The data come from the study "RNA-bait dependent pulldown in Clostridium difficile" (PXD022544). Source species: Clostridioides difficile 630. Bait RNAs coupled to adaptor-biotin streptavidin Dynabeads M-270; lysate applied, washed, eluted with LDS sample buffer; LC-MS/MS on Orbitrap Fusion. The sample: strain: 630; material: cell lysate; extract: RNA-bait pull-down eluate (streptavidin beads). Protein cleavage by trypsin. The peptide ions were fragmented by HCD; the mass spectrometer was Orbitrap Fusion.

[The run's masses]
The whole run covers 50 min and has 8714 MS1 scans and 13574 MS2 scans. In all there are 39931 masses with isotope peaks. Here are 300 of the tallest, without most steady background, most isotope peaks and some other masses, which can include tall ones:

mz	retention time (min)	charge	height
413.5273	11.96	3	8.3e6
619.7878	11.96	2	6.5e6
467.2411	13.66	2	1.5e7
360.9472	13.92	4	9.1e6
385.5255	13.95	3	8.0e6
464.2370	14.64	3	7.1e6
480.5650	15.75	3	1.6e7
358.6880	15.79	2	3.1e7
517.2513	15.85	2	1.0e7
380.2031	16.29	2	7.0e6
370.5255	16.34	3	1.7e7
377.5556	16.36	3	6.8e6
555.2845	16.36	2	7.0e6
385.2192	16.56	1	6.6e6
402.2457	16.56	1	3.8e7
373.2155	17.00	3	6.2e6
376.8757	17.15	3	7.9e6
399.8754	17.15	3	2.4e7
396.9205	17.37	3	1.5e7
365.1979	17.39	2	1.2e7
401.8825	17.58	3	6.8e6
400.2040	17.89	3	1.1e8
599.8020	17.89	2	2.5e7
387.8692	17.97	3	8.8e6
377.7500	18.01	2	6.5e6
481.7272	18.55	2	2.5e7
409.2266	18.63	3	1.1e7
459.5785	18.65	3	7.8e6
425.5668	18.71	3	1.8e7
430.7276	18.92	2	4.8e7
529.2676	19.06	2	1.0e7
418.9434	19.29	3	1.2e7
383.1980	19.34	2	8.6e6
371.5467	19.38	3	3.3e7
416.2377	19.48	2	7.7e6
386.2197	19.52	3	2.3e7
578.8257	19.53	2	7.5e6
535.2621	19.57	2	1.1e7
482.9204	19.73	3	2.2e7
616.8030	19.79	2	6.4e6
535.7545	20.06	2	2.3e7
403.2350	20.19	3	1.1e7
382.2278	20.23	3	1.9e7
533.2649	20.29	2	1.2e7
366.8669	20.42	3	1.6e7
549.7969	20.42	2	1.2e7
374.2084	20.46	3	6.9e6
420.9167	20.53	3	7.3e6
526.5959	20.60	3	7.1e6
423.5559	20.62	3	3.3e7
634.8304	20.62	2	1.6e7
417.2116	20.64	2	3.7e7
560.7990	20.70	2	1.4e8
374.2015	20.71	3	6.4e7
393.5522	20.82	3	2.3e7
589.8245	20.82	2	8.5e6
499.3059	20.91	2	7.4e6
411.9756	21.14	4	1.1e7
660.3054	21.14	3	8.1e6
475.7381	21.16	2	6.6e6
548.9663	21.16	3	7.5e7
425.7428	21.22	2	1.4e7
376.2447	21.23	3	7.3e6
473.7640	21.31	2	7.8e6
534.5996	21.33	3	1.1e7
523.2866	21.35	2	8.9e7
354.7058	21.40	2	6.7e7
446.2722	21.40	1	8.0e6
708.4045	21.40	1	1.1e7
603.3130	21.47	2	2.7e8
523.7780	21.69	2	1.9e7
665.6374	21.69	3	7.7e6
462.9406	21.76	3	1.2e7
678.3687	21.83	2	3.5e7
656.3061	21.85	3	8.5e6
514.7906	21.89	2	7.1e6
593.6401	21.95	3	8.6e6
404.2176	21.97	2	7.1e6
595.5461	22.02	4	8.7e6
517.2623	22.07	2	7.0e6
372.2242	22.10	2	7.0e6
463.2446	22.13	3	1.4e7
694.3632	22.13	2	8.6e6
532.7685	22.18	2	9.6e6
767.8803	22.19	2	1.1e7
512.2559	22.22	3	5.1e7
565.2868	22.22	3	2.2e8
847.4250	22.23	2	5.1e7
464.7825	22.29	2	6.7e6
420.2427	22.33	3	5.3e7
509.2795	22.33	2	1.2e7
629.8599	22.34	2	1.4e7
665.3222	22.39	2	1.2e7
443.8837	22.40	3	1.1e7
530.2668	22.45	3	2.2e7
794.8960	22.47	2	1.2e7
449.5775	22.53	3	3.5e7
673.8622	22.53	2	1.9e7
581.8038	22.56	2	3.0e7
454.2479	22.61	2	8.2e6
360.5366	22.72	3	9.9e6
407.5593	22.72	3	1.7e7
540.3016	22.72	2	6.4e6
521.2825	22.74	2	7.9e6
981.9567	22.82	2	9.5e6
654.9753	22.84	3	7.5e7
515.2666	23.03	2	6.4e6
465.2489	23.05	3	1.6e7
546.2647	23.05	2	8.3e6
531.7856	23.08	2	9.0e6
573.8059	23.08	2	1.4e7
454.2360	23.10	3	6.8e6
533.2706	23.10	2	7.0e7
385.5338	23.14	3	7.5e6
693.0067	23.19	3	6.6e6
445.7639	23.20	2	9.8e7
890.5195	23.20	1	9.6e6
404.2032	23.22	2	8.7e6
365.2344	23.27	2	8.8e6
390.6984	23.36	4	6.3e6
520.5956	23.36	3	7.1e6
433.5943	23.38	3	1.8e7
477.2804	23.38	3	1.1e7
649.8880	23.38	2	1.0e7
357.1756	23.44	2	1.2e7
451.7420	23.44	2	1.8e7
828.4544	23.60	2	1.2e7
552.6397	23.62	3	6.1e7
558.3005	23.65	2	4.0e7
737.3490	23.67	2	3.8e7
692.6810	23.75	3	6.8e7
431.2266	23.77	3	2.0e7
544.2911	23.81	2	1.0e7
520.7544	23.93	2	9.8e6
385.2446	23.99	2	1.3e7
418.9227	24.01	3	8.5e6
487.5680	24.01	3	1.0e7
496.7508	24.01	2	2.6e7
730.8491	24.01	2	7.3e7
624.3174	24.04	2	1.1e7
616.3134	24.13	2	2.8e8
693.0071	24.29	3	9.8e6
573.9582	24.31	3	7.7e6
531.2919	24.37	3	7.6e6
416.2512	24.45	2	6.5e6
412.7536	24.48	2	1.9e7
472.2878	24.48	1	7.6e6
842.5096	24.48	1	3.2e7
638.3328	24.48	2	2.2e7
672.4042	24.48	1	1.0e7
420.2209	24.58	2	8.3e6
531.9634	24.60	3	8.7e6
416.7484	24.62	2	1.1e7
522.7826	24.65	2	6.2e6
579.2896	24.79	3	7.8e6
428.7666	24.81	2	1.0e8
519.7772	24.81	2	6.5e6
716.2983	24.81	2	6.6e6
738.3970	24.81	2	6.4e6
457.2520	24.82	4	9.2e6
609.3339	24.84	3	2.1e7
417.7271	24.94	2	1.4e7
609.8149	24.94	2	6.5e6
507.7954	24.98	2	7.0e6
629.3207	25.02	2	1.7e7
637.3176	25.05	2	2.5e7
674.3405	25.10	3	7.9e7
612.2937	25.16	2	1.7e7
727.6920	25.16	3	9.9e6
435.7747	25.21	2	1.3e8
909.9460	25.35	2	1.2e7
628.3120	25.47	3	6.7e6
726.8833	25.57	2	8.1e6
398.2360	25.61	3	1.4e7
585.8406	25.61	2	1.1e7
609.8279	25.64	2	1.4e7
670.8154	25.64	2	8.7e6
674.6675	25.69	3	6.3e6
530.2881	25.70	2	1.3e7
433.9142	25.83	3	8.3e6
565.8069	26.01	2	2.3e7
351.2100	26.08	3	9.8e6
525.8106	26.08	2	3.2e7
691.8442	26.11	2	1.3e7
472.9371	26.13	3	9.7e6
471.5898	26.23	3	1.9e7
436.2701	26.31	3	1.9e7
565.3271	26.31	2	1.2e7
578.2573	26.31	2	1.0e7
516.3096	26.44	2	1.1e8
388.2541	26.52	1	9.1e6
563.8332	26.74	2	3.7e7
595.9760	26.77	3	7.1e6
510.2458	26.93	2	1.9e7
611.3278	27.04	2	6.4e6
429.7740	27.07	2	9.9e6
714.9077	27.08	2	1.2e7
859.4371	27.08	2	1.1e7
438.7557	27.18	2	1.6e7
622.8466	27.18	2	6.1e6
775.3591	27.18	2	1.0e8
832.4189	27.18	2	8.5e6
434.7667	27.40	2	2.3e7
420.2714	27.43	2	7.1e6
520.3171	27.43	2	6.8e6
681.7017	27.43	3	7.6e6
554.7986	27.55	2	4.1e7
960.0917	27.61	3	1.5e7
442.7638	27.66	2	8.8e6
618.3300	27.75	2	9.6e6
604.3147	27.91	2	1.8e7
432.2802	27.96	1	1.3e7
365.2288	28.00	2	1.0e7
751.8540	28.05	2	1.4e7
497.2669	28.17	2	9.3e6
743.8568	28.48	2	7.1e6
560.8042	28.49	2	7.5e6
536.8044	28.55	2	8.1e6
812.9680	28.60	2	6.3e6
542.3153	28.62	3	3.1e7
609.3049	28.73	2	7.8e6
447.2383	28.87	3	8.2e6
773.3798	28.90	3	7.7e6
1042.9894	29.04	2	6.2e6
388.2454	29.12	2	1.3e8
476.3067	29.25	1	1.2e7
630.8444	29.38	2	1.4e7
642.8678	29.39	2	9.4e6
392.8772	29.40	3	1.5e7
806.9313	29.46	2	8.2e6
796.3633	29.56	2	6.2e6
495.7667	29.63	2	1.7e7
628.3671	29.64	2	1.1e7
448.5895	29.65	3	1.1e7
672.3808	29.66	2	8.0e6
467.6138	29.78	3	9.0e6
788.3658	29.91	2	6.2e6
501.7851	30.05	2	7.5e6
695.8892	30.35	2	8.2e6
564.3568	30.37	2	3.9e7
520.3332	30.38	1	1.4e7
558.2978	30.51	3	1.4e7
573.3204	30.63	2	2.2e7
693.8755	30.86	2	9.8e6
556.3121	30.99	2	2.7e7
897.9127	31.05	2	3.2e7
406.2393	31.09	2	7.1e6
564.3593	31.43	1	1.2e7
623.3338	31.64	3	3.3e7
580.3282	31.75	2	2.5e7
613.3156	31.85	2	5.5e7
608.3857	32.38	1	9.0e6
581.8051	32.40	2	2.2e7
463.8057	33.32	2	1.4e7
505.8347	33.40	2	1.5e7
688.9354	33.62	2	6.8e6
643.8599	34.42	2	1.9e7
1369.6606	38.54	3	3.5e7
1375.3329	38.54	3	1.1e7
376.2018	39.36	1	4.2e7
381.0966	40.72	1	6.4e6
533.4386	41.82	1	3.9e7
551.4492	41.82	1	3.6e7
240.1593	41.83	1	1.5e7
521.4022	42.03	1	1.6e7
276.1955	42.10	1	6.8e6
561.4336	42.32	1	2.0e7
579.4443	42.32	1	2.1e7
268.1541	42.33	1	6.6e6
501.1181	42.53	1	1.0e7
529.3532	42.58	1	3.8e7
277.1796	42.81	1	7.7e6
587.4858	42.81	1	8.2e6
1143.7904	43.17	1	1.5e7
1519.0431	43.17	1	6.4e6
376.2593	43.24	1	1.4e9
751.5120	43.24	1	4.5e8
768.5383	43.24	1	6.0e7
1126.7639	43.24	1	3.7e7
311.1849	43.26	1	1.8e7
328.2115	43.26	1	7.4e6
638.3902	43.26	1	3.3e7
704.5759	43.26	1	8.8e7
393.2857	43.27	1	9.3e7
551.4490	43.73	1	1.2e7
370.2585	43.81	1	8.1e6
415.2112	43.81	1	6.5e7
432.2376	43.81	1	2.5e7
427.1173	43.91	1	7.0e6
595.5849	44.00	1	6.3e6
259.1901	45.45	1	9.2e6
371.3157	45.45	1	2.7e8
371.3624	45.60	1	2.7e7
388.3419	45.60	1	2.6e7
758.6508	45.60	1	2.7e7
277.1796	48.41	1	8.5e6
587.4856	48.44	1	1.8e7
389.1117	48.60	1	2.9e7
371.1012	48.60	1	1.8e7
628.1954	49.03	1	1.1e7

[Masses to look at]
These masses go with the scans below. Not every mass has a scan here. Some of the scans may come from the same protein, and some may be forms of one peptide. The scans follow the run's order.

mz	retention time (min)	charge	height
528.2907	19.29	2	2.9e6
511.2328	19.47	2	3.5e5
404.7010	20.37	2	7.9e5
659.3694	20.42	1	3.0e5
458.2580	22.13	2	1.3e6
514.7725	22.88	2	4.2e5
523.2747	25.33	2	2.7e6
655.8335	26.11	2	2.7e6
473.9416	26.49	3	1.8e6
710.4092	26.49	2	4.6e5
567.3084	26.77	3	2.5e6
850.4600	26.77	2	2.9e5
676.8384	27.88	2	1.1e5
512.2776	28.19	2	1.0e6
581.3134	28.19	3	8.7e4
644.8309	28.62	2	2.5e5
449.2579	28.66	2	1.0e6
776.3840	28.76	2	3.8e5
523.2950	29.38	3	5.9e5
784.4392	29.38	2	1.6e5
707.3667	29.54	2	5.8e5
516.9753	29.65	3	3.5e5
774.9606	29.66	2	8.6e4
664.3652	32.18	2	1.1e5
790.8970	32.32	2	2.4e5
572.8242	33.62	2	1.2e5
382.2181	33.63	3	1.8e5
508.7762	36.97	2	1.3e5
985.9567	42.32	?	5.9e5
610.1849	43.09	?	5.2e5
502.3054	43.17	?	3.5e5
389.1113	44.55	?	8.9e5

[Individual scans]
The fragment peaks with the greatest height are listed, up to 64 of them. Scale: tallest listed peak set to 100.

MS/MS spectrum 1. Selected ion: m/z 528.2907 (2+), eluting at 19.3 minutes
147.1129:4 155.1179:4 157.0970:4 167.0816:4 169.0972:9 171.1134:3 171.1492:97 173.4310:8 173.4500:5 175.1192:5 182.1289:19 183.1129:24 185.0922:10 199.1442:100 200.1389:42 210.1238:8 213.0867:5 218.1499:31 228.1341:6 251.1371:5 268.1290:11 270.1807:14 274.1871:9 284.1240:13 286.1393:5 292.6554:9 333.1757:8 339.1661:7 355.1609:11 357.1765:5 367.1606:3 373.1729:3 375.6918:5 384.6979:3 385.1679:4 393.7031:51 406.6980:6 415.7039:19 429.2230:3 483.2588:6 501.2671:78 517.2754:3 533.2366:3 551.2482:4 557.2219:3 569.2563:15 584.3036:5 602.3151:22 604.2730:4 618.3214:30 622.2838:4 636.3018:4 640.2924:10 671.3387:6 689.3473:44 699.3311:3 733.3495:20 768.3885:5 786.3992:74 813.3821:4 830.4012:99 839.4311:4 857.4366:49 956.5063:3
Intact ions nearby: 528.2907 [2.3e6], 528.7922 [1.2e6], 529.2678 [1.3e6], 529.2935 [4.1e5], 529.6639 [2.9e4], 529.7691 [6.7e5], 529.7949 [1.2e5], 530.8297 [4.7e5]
Peptide call: VVAPSTPADAK (near certain)
Source protein: Acetoin dehydrogenase E1 component (TPP-dependent beta subunit) (acoB, Q18CC3)
Peak assignments: y1 = 147.11 | internal PS-CO = 157.10 | internal PS-H2O = 167.08 | internal AP = 169.10 | internal VA = 171.11 | a2 = 171.15 | internal PS = 185.09 | b2 = 199.14 | y2-H2O = 200.14 | y2 = 218.15 | y5++ = 251.14 | internal PST-H2O = 268.13 | b3 = 270.18 | internal PAD = 284.12 | internal PST = 286.14 | y6-H2O++ = 292.66 | y3 = 333.18 | internal PADA = 355.16 | internal APST = 357.18 | y8-H2O++ = 384.70 | y8++ = 393.70 | y9++ = 429.22 | y5-H2O = 483.26 | y5 = 501.27 | internal PSTPAD = 569.26 | y6-H2O = 584.30 | y6 = 602.32 | y7-H2O = 671.34 | y7 = 689.35 | y8-H2O = 768.39 | y8 = 786.40 | y9-H2O = 839.43 | y9 = 857.44 | y10 = 956.51
Apparently also in the isolation window: QVPDTNEVR/2 at m/z 529.27, with y1 = 175.12 | b2 = 228.13 | y2 = 274.19 | y4 = 517.28 | y5 = 618.32 | y6 = 733.35 | y7 = 830.40

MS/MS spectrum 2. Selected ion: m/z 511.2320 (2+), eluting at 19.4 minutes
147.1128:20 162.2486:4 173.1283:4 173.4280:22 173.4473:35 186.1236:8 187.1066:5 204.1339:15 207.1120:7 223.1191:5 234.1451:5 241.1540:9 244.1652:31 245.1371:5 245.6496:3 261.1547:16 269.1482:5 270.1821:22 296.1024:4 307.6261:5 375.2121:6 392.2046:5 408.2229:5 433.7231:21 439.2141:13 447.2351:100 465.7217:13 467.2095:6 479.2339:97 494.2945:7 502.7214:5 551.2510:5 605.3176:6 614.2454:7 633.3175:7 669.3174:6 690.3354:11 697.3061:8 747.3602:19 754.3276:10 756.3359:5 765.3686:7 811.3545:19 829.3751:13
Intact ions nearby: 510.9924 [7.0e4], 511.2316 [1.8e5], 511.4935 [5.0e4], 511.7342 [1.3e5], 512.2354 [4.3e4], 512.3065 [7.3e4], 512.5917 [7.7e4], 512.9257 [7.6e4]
Peptide call: M[Oxidation]RYM[Oxidation]FGGK (likely)
Source protein: Acetoin dehydrogenase E1 component (TPP-dependent beta subunit) (acoB, Q18CC3), if the peptide is right
Peak assignments: y1 = 147.11 | y2-H2O = 186.12 | y2-NH3 = 187.11 | y2 = 204.13 | y3 = 261.15 | b4++ = 307.63 | y4 = 408.22 | a3 = 439.21 | b3 = 467.21 | p-CH4SO++ = 479.23 | p-NH3++ = 502.72 | b4 = 614.25 | b7-CH4SO = 811.35

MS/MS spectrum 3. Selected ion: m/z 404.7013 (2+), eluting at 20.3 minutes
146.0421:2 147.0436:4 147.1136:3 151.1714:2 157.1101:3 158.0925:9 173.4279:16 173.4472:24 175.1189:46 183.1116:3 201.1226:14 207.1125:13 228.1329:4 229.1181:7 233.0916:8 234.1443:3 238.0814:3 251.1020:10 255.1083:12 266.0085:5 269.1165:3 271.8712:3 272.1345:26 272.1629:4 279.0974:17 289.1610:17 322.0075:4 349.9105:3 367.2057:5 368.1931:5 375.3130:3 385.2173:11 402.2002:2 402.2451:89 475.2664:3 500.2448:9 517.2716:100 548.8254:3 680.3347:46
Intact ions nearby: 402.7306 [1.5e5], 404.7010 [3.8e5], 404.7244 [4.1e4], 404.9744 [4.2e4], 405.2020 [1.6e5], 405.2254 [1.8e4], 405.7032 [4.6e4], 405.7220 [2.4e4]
Peptide call: GAYDLNR (near certain)
Source protein: Transcriptional regulator, LysR family (CD630_26750, Q183A9)
Peak assignments: y1-NH3 = 158.09 | y1 = 175.12 | internal DL-CO = 201.12 | internal LN = 228.13 | internal DL = 229.12 | internal YD-CO = 251.10 | y2-NH3 = 272.13 | internal YD = 279.10 | y2 = 289.16 | y3-NH3 = 385.22 | y3 = 402.25 | y4-NH3 = 500.24 | y4 = 517.27 | y5 = 680.33

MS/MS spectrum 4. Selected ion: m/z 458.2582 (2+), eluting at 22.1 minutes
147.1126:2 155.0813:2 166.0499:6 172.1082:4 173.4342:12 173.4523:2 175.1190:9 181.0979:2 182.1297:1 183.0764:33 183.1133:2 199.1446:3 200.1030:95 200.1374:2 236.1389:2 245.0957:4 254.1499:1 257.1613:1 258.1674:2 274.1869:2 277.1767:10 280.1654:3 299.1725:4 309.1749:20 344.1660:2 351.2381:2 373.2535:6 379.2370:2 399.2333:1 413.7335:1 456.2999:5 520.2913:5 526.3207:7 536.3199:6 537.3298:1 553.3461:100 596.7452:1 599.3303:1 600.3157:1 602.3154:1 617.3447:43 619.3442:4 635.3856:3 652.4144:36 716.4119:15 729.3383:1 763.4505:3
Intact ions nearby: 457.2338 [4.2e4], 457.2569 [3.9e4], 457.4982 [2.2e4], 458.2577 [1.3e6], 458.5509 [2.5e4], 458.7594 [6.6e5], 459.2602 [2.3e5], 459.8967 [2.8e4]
Peptide call: AQVPM[Oxidation]VVR (near certain)
Source protein: Acetoin dehydrogenase E1 component (TPP-dependent beta subunit) (acoB, Q18CC3)
Peak assignments: a2 = 172.11 | y1 = 175.12 | b2-NH3 = 183.08 | internal VV = 199.14 | b2 = 200.10 | internal PM[Oxidation] = 245.10 | y2-NH3 = 257.16 | y2 = 274.19 | y5-CH4SO++ = 277.18 | b3 = 299.17 | y5++ = 309.17 | internal VPM[Oxidation] = 344.17 | y3 = 373.25 | y4 = 520.29 | y5-CH4SO = 553.35 | y5-NH3 = 600.32 | y5 = 617.34 | y6-CH4SO = 652.41 | y6 = 716.41

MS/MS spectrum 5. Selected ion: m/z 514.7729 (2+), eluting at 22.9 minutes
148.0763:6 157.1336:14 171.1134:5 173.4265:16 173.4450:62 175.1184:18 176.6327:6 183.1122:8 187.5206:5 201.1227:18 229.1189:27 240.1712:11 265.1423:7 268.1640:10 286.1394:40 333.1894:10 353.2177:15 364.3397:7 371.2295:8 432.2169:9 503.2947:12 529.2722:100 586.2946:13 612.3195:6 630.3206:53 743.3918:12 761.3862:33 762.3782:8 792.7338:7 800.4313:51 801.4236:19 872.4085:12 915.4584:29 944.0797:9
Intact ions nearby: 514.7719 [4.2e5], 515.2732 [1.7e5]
Peptide call: LN[Deamidated]GLTPAGER (near certain)
Source protein: Transcriptional regulator, LysR family (CD630_26750, Q183A9)
Peak assignments: internal GL = 171.11 | y1 = 175.12 | a2 = 201.12 | b2 = 229.12 | y5++ = 265.14 | b3 = 286.14 | y4 = 432.22 | y5 = 529.27 | y6-H2O = 612.32 | y6 = 630.32 | y7 = 743.39 | y8 = 800.43 | y9 = 915.46

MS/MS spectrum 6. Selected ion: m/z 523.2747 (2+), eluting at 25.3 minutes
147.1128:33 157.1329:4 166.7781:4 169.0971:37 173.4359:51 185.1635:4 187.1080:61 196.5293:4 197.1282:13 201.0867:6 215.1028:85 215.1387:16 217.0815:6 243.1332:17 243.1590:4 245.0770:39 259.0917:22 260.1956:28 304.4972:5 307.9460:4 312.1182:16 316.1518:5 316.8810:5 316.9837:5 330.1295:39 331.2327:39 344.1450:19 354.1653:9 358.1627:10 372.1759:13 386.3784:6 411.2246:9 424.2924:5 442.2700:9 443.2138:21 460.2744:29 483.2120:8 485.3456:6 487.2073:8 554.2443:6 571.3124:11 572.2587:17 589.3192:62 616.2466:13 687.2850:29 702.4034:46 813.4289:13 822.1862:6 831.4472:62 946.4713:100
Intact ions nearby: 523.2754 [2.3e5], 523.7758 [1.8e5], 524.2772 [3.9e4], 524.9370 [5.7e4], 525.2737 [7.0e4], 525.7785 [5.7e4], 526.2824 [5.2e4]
Peptide call: VDEIEEAIK (near certain)
Source protein: Acetoin dehydrogenase E1 component (TPP-dependent beta subunit) (acoB, Q18CC3)
Peak assignments: y1 = 147.11 | a2 = 187.11 | internal EA = 201.09 | b2 = 215.10 | internal EI-CO = 215.14 | internal DE-CO = 217.08 | internal EI = 243.13 | internal DE = 245.08 | internal EE = 259.09 | y2 = 260.20 | internal EEA-H2O = 312.12 | a3 = 316.15 | internal EEA = 330.13 | y3 = 331.23 | b3 = 344.15 | internal EIE-H2O = 354.17 | internal DEI = 358.16 | internal EIE = 372.18 | y4-H2O = 442.27 | internal IEEA = 443.21 | y4 = 460.27 | y5-H2O = 571.31 | y5 = 589.32 | y6 = 702.40 | y7-H2O = 813.43 | y7 = 831.45 | y8 = 946.47

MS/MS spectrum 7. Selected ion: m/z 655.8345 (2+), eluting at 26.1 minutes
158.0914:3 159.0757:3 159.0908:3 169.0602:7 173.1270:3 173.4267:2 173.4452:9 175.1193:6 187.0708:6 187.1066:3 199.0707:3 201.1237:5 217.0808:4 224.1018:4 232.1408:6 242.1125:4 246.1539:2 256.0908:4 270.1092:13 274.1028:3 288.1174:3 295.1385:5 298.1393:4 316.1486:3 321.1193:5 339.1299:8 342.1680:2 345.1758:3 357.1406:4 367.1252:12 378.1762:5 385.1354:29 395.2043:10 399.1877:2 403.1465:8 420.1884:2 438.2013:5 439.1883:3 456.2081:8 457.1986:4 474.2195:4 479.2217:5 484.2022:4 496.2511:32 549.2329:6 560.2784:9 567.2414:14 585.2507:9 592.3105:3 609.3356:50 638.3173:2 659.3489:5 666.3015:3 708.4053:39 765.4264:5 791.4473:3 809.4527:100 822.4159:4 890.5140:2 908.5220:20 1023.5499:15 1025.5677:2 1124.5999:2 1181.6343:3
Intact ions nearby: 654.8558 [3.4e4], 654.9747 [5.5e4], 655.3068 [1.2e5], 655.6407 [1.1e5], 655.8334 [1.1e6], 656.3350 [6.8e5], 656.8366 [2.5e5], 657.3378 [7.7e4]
Peptide call: EGTDVTVITYGR (near certain)
Source protein: Acetoin dehydrogenase E1 component (TPP-dependent beta subunit) (acoB, Q18CC3)
Peak assignments: y1-NH3 = 158.09 | a2 = 159.08 | b2-H2O = 169.06 | internal VT-CO = 173.13 | y1 = 175.12 | b2 = 187.07 | internal TD-H2O = 199.07 | internal VT = 201.12 | internal TD = 217.08 | y2 = 232.14 | internal GTD-H2O = 256.09 | b3-H2O = 270.11 | internal GTD = 274.10 | b3 = 288.12 | internal TDV-H2O = 298.14 | internal TDV = 316.15 | y3-NH3 = 378.18 | b4-H2O = 385.14 | y3 = 395.20 | b4 = 403.15 | y4-NH3 = 479.22 | b5-H2O = 484.20 | y4 = 496.25 | b6-H2O = 585.25 | y5-NH3 = 592.31 | y5 = 609.34 | y6 = 708.41 | y7-H2O = 791.45 | y7 = 809.45 | y8-H2O = 890.51 | y8 = 908.52 | y9 = 1023.55 | y10 = 1124.60

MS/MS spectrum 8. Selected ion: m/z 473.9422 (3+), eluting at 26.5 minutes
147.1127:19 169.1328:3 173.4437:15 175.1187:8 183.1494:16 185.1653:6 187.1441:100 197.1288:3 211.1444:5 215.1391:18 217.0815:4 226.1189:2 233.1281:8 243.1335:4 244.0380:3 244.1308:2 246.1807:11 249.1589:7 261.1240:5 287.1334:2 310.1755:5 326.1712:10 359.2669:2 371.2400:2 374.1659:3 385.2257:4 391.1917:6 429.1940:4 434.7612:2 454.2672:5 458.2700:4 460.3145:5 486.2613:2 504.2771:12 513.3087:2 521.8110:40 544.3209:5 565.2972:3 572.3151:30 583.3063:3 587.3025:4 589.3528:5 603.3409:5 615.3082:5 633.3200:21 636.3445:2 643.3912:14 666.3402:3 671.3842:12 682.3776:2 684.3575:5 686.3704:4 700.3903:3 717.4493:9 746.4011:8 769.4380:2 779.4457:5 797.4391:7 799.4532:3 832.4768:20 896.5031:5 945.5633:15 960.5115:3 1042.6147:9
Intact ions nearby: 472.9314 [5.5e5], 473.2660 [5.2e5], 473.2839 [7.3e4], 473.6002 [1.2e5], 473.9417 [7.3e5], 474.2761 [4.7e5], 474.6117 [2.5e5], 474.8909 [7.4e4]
Peptide call: TLYPLDKETIVK (near certain)
Source protein: Acetoin dehydrogenase E1 component (TPP-dependent beta subunit) (acoB, Q18CC3)
Peak assignments: y1 = 147.11 | internal PL-CO = 183.15 | a2 = 187.14 | b2-H2O = 197.13 | internal PL = 211.14 | b2 = 215.14 | internal YP-CO = 233.13 | internal DK = 244.13 | y2 = 246.18 | internal YP = 261.12 | internal PLD = 326.17 | y3 = 359.27 | internal PLDK = 454.27 | y4 = 460.31 | y9++ = 521.81 | internal PLDKE = 583.31 | y5 = 589.35 | y10++ = 603.34 | internal PLDKET = 684.36 | y6 = 717.45 | y7 = 832.48 | y8 = 945.56 | b8 = 960.51 | y9 = 1042.61

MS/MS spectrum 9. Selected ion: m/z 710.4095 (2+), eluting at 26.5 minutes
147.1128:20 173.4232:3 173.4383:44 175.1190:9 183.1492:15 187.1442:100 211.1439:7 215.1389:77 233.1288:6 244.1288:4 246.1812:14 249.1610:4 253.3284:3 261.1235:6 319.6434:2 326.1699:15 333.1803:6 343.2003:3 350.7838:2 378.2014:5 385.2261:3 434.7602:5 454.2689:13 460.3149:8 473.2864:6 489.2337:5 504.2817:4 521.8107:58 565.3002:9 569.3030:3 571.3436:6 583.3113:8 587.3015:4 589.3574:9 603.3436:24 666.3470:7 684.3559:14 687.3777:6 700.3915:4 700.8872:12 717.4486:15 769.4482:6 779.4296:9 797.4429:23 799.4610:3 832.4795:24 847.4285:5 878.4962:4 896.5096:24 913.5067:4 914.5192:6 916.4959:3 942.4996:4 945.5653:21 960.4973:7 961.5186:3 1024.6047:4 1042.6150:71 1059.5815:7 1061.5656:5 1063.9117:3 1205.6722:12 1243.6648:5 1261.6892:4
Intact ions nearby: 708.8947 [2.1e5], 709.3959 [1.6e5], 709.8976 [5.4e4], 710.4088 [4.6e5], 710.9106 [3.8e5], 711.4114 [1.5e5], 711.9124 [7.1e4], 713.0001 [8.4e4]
Same neutral mass as scan 8, in a different charge state and at about the same time. Recurring here: that scan's y4, y5, y6, y7, y8, y9, y9++ and y10++.
Peptide call: TLYPLDKETIVK (near certain)
Source protein: Acetoin dehydrogenase E1 component (TPP-dependent beta subunit) (acoB, Q18CC3)
Peak assignments: y1 = 147.11 | internal PL-CO = 183.15 | a2 = 187.14 | internal PL = 211.14 | b2 = 215.14 | internal YP-CO = 233.13 | internal DK = 244.13 | y2 = 246.18 | internal YP = 261.12 | internal PLD = 326.17 | b3 = 378.20 | internal PLDK = 454.27 | y4 = 460.31 | y8++ = 473.29 | internal YPLD = 489.23 | y9++ = 521.81 | y5-H2O = 571.34 | internal PLDKE = 583.31 | y5 = 589.36 | y10++ = 603.34 | internal PLDKET = 684.36 | y6 = 717.45 | y7 = 832.48 | b8-H2O = 942.50 | y8 = 945.57 | b8 = 960.50 | y9-H2O = 1024.60 | y9 = 1042.62 | b9 = 1061.57 | y10 = 1205.67

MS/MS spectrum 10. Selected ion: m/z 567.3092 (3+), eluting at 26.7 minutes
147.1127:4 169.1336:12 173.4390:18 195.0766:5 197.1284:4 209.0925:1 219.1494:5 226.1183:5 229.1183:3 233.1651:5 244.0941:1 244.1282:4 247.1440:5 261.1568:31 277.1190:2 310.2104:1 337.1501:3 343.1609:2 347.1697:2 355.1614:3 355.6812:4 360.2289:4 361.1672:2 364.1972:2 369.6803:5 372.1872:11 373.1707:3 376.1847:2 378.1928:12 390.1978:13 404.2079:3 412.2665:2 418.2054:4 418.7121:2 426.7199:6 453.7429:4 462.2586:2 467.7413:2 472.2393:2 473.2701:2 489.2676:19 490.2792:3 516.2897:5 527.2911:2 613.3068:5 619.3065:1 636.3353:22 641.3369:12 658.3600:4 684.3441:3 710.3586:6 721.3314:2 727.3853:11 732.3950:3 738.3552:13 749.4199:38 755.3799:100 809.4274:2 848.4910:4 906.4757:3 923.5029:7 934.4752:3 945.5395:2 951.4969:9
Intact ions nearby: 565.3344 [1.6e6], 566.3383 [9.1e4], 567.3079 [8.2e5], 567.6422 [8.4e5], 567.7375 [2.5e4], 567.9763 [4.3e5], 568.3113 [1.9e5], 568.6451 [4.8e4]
Peptide call: AAIRDNNPVIFVENK (near certain)
Source protein: Acetoin dehydrogenase E1 component (TPP-dependent beta subunit) (acoB, Q18CC3)
Peak assignments: y1 = 147.11 | internal PV-CO = 169.13 | internal PV = 197.13 | internal FV-CO = 219.15 | internal VE = 229.12 | internal EN = 244.09 | y2-NH3 = 244.13 | internal FV = 247.14 | y2 = 261.16 | internal PVI = 310.21 | internal VEN = 343.16 | internal VIF = 360.23 | b7-NH3++ = 369.68 | y3-H2O = 372.19 | y3-NH3 = 373.17 | internal FVE = 376.18 | b7++ = 378.19 | y3 = 390.20 | b4 = 412.27 | b8-NH3++ = 418.21 | b8++ = 426.72 | b9-NH3++ = 467.74 | y4-NH3 = 472.24 | y8++ = 473.27 | y4 = 489.27 | b5 = 527.29 | y5-NH3 = 619.31 | y5 = 636.34 | b6 = 641.34 | a7 = 727.39 | y6-NH3 = 732.40 | b7-NH3 = 738.36 | y6 = 749.42 | b7 = 755.38 | y7 = 848.49 | a9 = 923.50 | b9-NH3 = 934.48 | y8 = 945.54 | b9 = 951.50

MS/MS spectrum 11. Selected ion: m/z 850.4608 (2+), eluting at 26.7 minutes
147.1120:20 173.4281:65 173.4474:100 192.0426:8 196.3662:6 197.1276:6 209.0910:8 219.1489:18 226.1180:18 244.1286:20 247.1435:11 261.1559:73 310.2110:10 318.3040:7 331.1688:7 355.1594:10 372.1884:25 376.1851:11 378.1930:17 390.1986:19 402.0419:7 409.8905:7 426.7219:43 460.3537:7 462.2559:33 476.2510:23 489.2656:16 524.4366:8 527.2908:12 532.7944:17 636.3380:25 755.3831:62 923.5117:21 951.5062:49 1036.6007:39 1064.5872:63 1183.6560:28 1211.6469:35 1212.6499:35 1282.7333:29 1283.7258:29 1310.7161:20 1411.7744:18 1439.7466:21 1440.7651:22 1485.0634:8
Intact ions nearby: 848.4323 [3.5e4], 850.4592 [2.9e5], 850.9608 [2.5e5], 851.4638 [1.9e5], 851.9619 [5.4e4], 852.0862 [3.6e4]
Same neutral mass as scan 10, at another charge and at about the same time. Recurring here: that scan's b7++, b8++, b9, y1, y2, y3, y4 and y5.
Peptide call: AAIRDNNPVIFVENK (near certain)
Source protein: Acetoin dehydrogenase E1 component (TPP-dependent beta subunit) (acoB, Q18CC3)
Peak assignments: y1 = 147.11 | internal PV = 197.13 | internal FV-CO = 219.15 | y2-NH3 = 244.13 | internal FV = 247.14 | y2 = 261.16 | internal PVI = 310.21 | y3-H2O = 372.19 | internal FVE = 376.19 | b7++ = 378.19 | y3 = 390.20 | b8++ = 426.72 | b9++ = 476.25 | y4 = 489.27 | b5 = 527.29 | b10++ = 532.79 | y5 = 636.34 | b7 = 755.38 | b9 = 951.51 | b10 = 1064.59 | a11 = 1183.66 | b11 = 1211.65 | b11 iso1 = 1212.65 | b12 = 1310.72 | a13 = 1411.77 | b13 = 1439.75

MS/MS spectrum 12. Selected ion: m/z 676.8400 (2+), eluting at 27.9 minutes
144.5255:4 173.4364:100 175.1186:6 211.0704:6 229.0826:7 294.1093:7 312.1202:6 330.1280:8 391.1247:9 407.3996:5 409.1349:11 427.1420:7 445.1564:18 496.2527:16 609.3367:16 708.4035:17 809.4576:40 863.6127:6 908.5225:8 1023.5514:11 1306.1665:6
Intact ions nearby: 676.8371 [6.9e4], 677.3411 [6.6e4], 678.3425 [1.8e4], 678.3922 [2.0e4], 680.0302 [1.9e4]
Compared with scan 7, the neutral mass is about 42.01 Da heavier. Shared peaks include that scan's y1, y4, y5, y6, y7, y8 and y9. Shifted by that mass: scan 7's b2 to 229.08, b3 to 330.13, b4 to 445.16.
Peptide call: [Acetyl]-EGTDVTVITYGR (very likely)
Source protein: Acetoin dehydrogenase E1 component (TPP-dependent beta subunit) (acoB, Q18CC3)
Peak assignments: y1 = 175.12 | b2-H2O = 211.07 | b2 = 229.08 | b3-H2O = 312.12 | b3 = 330.13 | b4-H2O = 427.14 | b4 = 445.16 | y4 = 496.25 | y5 = 609.34 | y6 = 708.40 | y7 = 809.46 | y8 = 908.52 | y9 = 1023.55

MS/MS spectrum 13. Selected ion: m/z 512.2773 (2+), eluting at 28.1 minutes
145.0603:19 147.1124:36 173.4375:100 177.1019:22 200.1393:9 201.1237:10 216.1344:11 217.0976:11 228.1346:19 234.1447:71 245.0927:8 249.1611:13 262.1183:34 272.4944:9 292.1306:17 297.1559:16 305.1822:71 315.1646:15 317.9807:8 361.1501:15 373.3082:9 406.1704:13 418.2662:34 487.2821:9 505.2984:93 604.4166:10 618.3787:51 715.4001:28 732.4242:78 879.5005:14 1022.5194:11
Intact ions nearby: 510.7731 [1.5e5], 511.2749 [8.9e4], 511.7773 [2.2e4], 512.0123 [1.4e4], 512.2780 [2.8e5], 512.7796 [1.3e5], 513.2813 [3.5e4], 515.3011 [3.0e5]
Peptide call: SGFNLSIASK (near certain)
Source protein: Transcriptional regulator, LysR family (CD630_26750, Q183A9)
Peak assignments: b2 = 145.06 | y1 = 147.11 | internal NL-CO = 200.14 | internal LS = 201.12 | y2-H2O = 216.13 | internal NL = 228.13 | y2 = 234.14 | internal FN = 262.12 | b3 = 292.13 | internal NLS-H2O = 297.16 | y3 = 305.18 | internal NLS = 315.16 | b4 = 406.17 | y4 = 418.27 | y5-H2O = 487.28 | y5 = 505.30 | y6 = 618.38 | y7-NH3 = 715.40 | y7 = 732.42 | y8 = 879.50

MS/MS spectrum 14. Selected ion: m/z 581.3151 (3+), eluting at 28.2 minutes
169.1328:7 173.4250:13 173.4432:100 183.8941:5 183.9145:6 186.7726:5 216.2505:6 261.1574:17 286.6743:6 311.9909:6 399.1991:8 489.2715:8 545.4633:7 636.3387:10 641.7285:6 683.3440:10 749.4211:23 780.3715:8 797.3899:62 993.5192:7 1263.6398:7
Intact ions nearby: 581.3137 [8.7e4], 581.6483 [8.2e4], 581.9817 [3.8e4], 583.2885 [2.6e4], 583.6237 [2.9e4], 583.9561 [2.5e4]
Peptide call: [Acetyl]-AAIRDNNPVIFVENK (long shot)
Source protein: Acetoin dehydrogenase E1 component (TPP-dependent beta subunit) (acoB, Q18CC3), if the peptide is right
Peak assignments: y2 = 261.16 | b7++ = 399.20 | y4 = 489.27 | y5 = 636.34 | b6 = 683.34 | y6 = 749.42 | b7-NH3 = 780.37 | b7 = 797.39 | b9 = 993.52

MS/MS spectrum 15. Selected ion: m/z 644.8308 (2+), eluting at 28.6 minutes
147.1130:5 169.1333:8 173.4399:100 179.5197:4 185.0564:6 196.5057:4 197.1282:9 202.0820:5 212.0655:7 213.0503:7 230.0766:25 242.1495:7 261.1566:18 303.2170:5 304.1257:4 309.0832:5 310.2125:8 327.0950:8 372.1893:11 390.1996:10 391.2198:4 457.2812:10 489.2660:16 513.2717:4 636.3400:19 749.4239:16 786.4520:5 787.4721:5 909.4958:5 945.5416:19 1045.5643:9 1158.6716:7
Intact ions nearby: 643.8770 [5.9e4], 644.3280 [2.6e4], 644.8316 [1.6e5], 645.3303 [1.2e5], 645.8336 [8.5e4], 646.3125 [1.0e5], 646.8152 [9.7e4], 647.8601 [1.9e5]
Relative to scan 10, the neutral mass is about 411.26 Da lighter. The peaks in common include that scan's y1, y2, y3, y4, y5, y6 and y8. Moved by the same mass: scan 10's b6 to 230.08 (b2 here).
Peptide call: DNNPVIFVENK (near certain)
Source protein: Acetoin dehydrogenase E1 component (TPP-dependent beta subunit) (acoB, Q18CC3)
Peak assignments: y1 = 147.11 | internal PV-CO = 169.13 | internal PV = 197.13 | a2 = 202.08 | b2-H2O = 212.07 | b2-NH3 = 213.05 | b2 = 230.08 | y2 = 261.16 | internal PVI = 310.21 | b3-NH3 = 327.10 | y3-H2O = 372.19 | y3 = 390.20 | internal PVIF = 457.28 | y4 = 489.27 | y5 = 636.34 | y6 = 749.42 | y8 = 945.54

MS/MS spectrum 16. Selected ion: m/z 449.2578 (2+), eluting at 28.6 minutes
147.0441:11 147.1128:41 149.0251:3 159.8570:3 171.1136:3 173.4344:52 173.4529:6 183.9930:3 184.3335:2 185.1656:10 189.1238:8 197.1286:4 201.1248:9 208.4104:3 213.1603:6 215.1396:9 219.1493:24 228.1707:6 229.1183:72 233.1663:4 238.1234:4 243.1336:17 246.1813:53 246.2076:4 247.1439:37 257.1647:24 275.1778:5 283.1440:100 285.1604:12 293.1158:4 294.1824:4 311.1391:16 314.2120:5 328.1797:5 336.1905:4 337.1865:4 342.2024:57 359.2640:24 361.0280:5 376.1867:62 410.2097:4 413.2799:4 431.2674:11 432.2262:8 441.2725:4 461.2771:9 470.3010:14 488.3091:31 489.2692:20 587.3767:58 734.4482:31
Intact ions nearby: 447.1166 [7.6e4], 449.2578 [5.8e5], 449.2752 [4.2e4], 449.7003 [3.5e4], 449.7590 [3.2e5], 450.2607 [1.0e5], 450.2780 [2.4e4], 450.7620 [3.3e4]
Peptide call: YFVEIVK (near certain)
Source protein: Transcriptional regulator, LysR family (CD630_26750, Q183A9)
Peak assignments: y1 = 147.11 | internal IV-CO = 185.17 | internal VE-CO = 201.12 | internal IV = 213.16 | internal EI-CO = 215.14 | internal FV-CO = 219.15 | y2-H2O = 228.17 | internal VE = 229.12 | internal EI = 243.13 | y2 = 246.18 | internal FV = 247.14 | a2 = 283.14 | b2 = 311.14 | internal VEI = 342.20 | y3 = 359.26 | internal FVE = 376.19 | b3 = 410.21 | internal VEIV = 441.27 | y4-H2O = 470.30 | y4 = 488.31 | internal FVEI = 489.27 | y5 = 587.38 | y6 = 734.45

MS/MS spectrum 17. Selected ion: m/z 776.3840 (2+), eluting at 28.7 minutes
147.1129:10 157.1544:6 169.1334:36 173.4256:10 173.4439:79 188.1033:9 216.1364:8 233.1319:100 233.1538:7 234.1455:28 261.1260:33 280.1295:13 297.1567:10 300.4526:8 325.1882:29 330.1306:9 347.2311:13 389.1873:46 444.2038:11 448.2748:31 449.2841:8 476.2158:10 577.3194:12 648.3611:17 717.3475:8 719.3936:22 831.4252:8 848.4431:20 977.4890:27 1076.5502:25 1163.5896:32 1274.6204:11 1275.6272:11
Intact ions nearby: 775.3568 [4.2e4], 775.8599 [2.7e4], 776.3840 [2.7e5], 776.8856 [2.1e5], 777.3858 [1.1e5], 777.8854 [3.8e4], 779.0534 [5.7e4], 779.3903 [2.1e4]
Peptide call: M[Oxidation]LQSVEEAAETLSK (near certain)
Source protein: Acetoin dehydrogenase E1 component (TPP-dependent beta subunit) (acoB, Q18CC3)
Peak assignments: y1 = 147.11 | y2-H2O = 216.14 | a2 = 233.13 | y2 = 234.15 | b2 = 261.13 | b3-CH4SO = 325.19 | internal EEA = 330.13 | y3 = 347.23 | b3 = 389.19 | y4 = 448.27 | b4 = 476.22 | y5 = 577.32 | y6 = 648.36 | y7 = 719.39 | y8-NH3 = 831.43 | y8 = 848.44 | y9 = 977.49 | y10 = 1076.55 | y11 = 1163.59 | y12-NH3 = 1274.62 | y12-NH3 iso1 = 1275.63

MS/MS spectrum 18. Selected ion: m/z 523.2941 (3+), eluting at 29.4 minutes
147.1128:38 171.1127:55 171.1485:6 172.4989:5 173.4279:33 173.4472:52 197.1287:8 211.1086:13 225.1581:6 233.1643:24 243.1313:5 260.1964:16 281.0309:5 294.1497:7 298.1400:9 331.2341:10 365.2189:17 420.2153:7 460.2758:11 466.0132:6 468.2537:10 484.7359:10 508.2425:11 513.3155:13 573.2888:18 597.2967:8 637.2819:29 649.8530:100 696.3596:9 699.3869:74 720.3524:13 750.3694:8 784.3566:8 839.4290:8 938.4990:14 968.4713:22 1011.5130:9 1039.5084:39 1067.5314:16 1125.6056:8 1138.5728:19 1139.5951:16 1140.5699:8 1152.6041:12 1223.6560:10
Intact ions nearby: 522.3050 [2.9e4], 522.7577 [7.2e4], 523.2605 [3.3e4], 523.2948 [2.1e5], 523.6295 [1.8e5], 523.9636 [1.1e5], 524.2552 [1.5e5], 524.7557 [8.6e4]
Relative to scan 6, the neutral mass is about 522.33 Da heavier. Shared peaks include scan 6's y1, y2, y3 and y4.
Peptide call: AVVPRVDEIEEAIK (very likely)
Source protein: Acetoin dehydrogenase E1 component (TPP-dependent beta subunit) (acoB, Q18CC3)
Peak assignments: y1 = 147.11 | b2 = 171.11 | y2 = 260.20 | y3 = 331.23 | y4 = 460.28 | internal PRVD = 468.25 | internal PRVDE = 597.30 | y11++ = 649.85 | y12++ = 699.39

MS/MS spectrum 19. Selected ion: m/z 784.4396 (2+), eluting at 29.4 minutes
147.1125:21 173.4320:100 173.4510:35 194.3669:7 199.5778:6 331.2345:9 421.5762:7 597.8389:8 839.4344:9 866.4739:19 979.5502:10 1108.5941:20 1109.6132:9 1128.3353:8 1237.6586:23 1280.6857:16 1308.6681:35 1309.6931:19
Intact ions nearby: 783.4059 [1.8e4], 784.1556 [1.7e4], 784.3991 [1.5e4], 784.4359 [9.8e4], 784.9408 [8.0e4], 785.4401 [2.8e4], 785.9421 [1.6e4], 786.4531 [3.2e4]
Relative to scan 6, this peptide measures about 522.33 Da heavier. The peaks in common include scan 6's y1 and y3. Shifted by that mass: scan 6's b3 to 866.47 (b8 here).
Peptide call: AVVPRVDEIEEAIK (very likely)
Source protein: Acetoin dehydrogenase E1 component (TPP-dependent beta subunit) (acoB, Q18CC3)
Peak assignments: y1 = 147.11 | y3 = 331.23 | b8 = 866.47 | b9 = 979.55 | b10 = 1108.59 | b11 = 1237.66 | y11-H2O = 1280.69 | b12 = 1308.67

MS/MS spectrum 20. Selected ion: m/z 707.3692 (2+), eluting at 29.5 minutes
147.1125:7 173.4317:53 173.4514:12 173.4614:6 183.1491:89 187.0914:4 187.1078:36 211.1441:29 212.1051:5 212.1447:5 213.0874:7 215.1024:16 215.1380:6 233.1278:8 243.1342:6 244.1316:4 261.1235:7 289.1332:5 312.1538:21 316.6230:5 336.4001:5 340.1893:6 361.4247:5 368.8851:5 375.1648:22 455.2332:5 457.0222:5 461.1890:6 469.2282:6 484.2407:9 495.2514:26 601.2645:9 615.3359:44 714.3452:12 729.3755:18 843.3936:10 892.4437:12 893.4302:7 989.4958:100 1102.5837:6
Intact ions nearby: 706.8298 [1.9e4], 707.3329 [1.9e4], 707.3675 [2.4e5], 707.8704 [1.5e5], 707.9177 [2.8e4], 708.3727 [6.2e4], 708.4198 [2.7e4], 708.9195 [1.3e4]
Peptide call: DVPIPYNPELEK (near certain)
Source protein: Acetoin dehydrogenase E1 component (TPP-dependent beta subunit) (acoB, Q18CC3)
Peak assignments: y1 = 147.11 | internal PI-CO = 183.15 | a2 = 187.11 | internal PI = 211.14 | internal NP = 212.11 | b2 = 215.10 | internal EL-CO = 215.14 | internal PY-CO = 233.13 | internal EL = 243.13 | internal PY = 261.12 | b3 = 312.15 | internal PEL = 340.19 | internal PYN = 375.16 | internal PELE = 469.23 | y8++ = 495.25 | internal PYNPE = 601.26 | y5 = 615.34 | internal PYNPEL = 714.35 | y6 = 729.38 | y7 = 892.44 | y8 = 989.50 | y9 = 1102.58

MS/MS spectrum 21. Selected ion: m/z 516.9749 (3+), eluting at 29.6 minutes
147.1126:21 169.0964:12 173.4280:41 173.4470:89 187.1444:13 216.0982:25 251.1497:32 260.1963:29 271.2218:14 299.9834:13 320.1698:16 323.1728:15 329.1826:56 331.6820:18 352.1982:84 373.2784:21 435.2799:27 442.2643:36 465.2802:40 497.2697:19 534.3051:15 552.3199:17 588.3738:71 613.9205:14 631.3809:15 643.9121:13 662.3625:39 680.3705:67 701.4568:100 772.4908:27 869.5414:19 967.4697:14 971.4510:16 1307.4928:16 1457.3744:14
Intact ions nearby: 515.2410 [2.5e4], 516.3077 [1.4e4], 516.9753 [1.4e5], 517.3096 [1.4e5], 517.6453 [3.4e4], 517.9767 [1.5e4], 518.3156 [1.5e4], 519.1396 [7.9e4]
Peptide call: TLHISQPALSQIIK (near certain)
Source protein: Transcriptional regulator, LysR family (CD630_26750, Q183A9)
Peak assignments: y1 = 147.11 | internal PA = 169.10 | y3++ = 187.14 | internal SQ = 216.10 | internal LH = 251.15 | y2 = 260.20 | internal ISQ = 329.18 | b6-H2O++ = 331.68 | b3 = 352.20 | y3 = 373.28 | y8++ = 435.28 | internal LSQI = 442.26 | b4 = 465.28 | internal PALSQ = 497.27 | b5-H2O = 534.31 | b5 = 552.32 | y5 = 588.37 | b6-H2O = 662.36 | b6 = 680.37 | y6 = 701.46 | y7 = 772.49 | y8 = 869.54

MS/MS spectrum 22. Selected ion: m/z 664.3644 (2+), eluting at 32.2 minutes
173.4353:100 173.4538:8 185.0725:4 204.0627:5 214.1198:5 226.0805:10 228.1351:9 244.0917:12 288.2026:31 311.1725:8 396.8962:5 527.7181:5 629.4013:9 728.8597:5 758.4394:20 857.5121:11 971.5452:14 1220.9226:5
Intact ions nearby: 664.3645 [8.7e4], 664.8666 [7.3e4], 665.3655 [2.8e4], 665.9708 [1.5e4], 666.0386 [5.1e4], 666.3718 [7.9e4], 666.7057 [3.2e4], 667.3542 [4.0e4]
Peptide call: ENINVEIIDLR (near certain)
Source protein: Acetoin dehydrogenase E1 component (TPP-dependent beta subunit) (acoB, Q18CC3)
Peak assignments: b2-H2O = 226.08 | b2 = 244.09 | y2 = 288.20 | y5 = 629.40 | y6 = 758.44 | y7 = 857.51 | y8 = 971.55

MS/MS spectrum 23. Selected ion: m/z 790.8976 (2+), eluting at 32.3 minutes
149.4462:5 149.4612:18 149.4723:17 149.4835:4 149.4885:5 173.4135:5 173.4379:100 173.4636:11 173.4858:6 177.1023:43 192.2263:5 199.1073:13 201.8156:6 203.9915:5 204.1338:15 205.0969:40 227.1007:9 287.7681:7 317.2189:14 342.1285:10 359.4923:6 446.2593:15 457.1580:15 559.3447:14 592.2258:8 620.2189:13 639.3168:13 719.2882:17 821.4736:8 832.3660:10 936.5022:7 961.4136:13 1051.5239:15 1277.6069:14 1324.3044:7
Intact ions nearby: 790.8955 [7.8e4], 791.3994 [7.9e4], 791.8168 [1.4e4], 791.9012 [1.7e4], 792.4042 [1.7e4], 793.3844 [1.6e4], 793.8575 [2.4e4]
Peptide call: GFVPEDDYVIEIGK (near certain)
Source protein: Acetoin dehydrogenase E1 component (TPP-dependent beta subunit) (acoB, Q18CC3)
Peak assignments: a2 = 177.10 | y2 = 204.13 | b2 = 205.10 | y3 = 317.22 | internal PED = 342.13 | y4 = 446.26 | internal PEDD = 457.16 | y5 = 559.34 | internal PEDDY = 620.22 | y11++ = 639.32 | internal PEDDYV = 719.29 | y7 = 821.47 | y8 = 936.50 | y9 = 1051.52

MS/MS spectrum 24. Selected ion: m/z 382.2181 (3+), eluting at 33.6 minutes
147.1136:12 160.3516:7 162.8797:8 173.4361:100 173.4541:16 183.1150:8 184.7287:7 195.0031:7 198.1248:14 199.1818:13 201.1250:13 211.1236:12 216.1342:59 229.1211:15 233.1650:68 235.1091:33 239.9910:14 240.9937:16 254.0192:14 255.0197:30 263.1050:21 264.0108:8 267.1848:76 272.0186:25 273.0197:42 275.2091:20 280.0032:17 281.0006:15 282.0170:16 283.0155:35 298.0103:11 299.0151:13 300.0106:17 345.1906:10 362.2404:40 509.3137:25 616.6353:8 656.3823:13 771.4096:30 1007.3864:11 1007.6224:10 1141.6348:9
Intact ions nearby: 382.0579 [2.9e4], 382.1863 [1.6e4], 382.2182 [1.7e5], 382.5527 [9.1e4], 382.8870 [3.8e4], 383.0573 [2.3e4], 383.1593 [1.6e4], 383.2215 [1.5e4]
Peptide call: FIIDFFSKK (near certain)
Source protein: Transcriptional regulator, LysR family (CD630_26750, Q183A9)
Peak assignments: y1 = 147.11 | a2 = 233.17 | y2 = 275.21 | y3 = 362.24 | y4 = 509.31 | y5 = 656.38 | y6 = 771.41

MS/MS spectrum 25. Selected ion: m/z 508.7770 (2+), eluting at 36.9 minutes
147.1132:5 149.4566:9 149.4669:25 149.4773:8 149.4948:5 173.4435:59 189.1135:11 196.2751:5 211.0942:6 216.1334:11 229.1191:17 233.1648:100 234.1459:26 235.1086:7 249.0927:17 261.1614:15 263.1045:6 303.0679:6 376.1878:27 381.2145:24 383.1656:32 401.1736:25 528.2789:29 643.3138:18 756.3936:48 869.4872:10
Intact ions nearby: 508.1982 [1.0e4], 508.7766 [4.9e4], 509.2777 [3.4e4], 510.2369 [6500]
Compared with scan 24, the neutral mass is about 128.09 Da lighter. Shared peaks include that scan's y1. Moved by the same mass: scan 24's y3 to 234.15 (y2 here), y4 to 381.21 (y3 here), y5 to 528.28 (y4 here), y6 to 643.31 (y5 here).
Peptide call: FIIDFFSK (near certain)
Source protein: Transcriptional regulator, LysR family (CD630_26750, Q183A9)
Peak assignments: y1 = 147.11 | y2-H2O = 216.13 | internal ID = 229.12 | a2 = 233.16 | y2 = 234.15 | internal FS = 235.11 | b2 = 261.16 | internal DF = 263.10 | internal IDF = 376.19 | y3 = 381.21 | y4 = 528.28 | y5 = 643.31 | y6 = 756.39 | y7 = 869.49

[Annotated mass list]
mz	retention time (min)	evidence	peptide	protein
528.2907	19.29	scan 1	VVAPSTPADAK	acoB
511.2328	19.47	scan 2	M[Oxidation]RYM[Oxidation]FGGK (uncertain)	acoB, if the peptide is right
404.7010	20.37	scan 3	GAYDLNR	Transcriptional regulator, LysR family (Q183A9)
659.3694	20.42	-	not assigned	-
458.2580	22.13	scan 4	AQVPM[Oxidation]VVR	acoB
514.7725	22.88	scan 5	LN[Deamidated]GLTPAGER	Transcriptional regulator, LysR family (Q183A9)
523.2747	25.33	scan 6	VDEIEEAIK	acoB
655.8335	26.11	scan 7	EGTDVTVITYGR	acoB
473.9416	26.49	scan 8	TLYPLDKETIVK	acoB
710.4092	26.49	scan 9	TLYPLDKETIVK	acoB
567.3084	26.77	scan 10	AAIRDNNPVIFVENK	acoB
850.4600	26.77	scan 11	AAIRDNNPVIFVENK	acoB
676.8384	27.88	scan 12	[Acetyl]-EGTDVTVITYGR	acoB
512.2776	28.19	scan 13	SGFNLSIASK	Transcriptional regulator, LysR family (Q183A9)
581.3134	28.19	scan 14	[Acetyl]-AAIRDNNPVIFVENK (only a guess)	acoB, if the peptide is right
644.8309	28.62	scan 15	DNNPVIFVENK	acoB
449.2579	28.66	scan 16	YFVEIVK	Transcriptional regulator, LysR family (Q183A9)
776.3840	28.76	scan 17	M[Oxidation]LQSVEEAAETLSK	acoB
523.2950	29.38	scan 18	AVVPRVDEIEEAIK	acoB
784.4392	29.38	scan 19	AVVPRVDEIEEAIK	acoB
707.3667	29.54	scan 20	DVPIPYNPELEK	acoB
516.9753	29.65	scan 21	TLHISQPALSQIIK	Transcriptional regulator, LysR family (Q183A9)
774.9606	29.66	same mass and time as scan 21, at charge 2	TLHISQPALSQIIK	Transcriptional regulator, LysR family (Q183A9)
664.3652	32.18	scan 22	ENINVEIIDLR	acoB
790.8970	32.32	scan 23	GFVPEDDYVIEIGK	acoB
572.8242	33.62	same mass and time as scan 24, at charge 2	FIIDFFSKK	Transcriptional regulator, LysR family (Q183A9)
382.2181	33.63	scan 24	FIIDFFSKK	Transcriptional regulator, LysR family (Q183A9)
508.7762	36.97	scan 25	FIIDFFSK	Transcriptional regulator, LysR family (Q183A9)
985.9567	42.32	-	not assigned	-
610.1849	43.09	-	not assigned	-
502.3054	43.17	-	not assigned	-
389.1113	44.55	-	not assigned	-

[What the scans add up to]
- Scans 1, 4, 6, 7, 8, 9, 10, 11, 12, 15, 17, 18, 19, 20, 22 and 23: 12 peptides of Acetoin dehydrogenase E1 component (TPP-dependent beta subunit) (acoB, Q18CC3). These scans cover residues 111-118, 147-157, 162-176, 183-196, 202-250 and 298-323 of its 328 residues. Scans 2 and 14 may belong here too.
- Scans 3, 5, 13, 16, 21, 24 and 25: 7 peptides of Transcriptional regulator, LysR family (CD630_26750, Q183A9). These scans cover residues 8-38, 56-65, 130-136 and 290-298 of its 300 residues.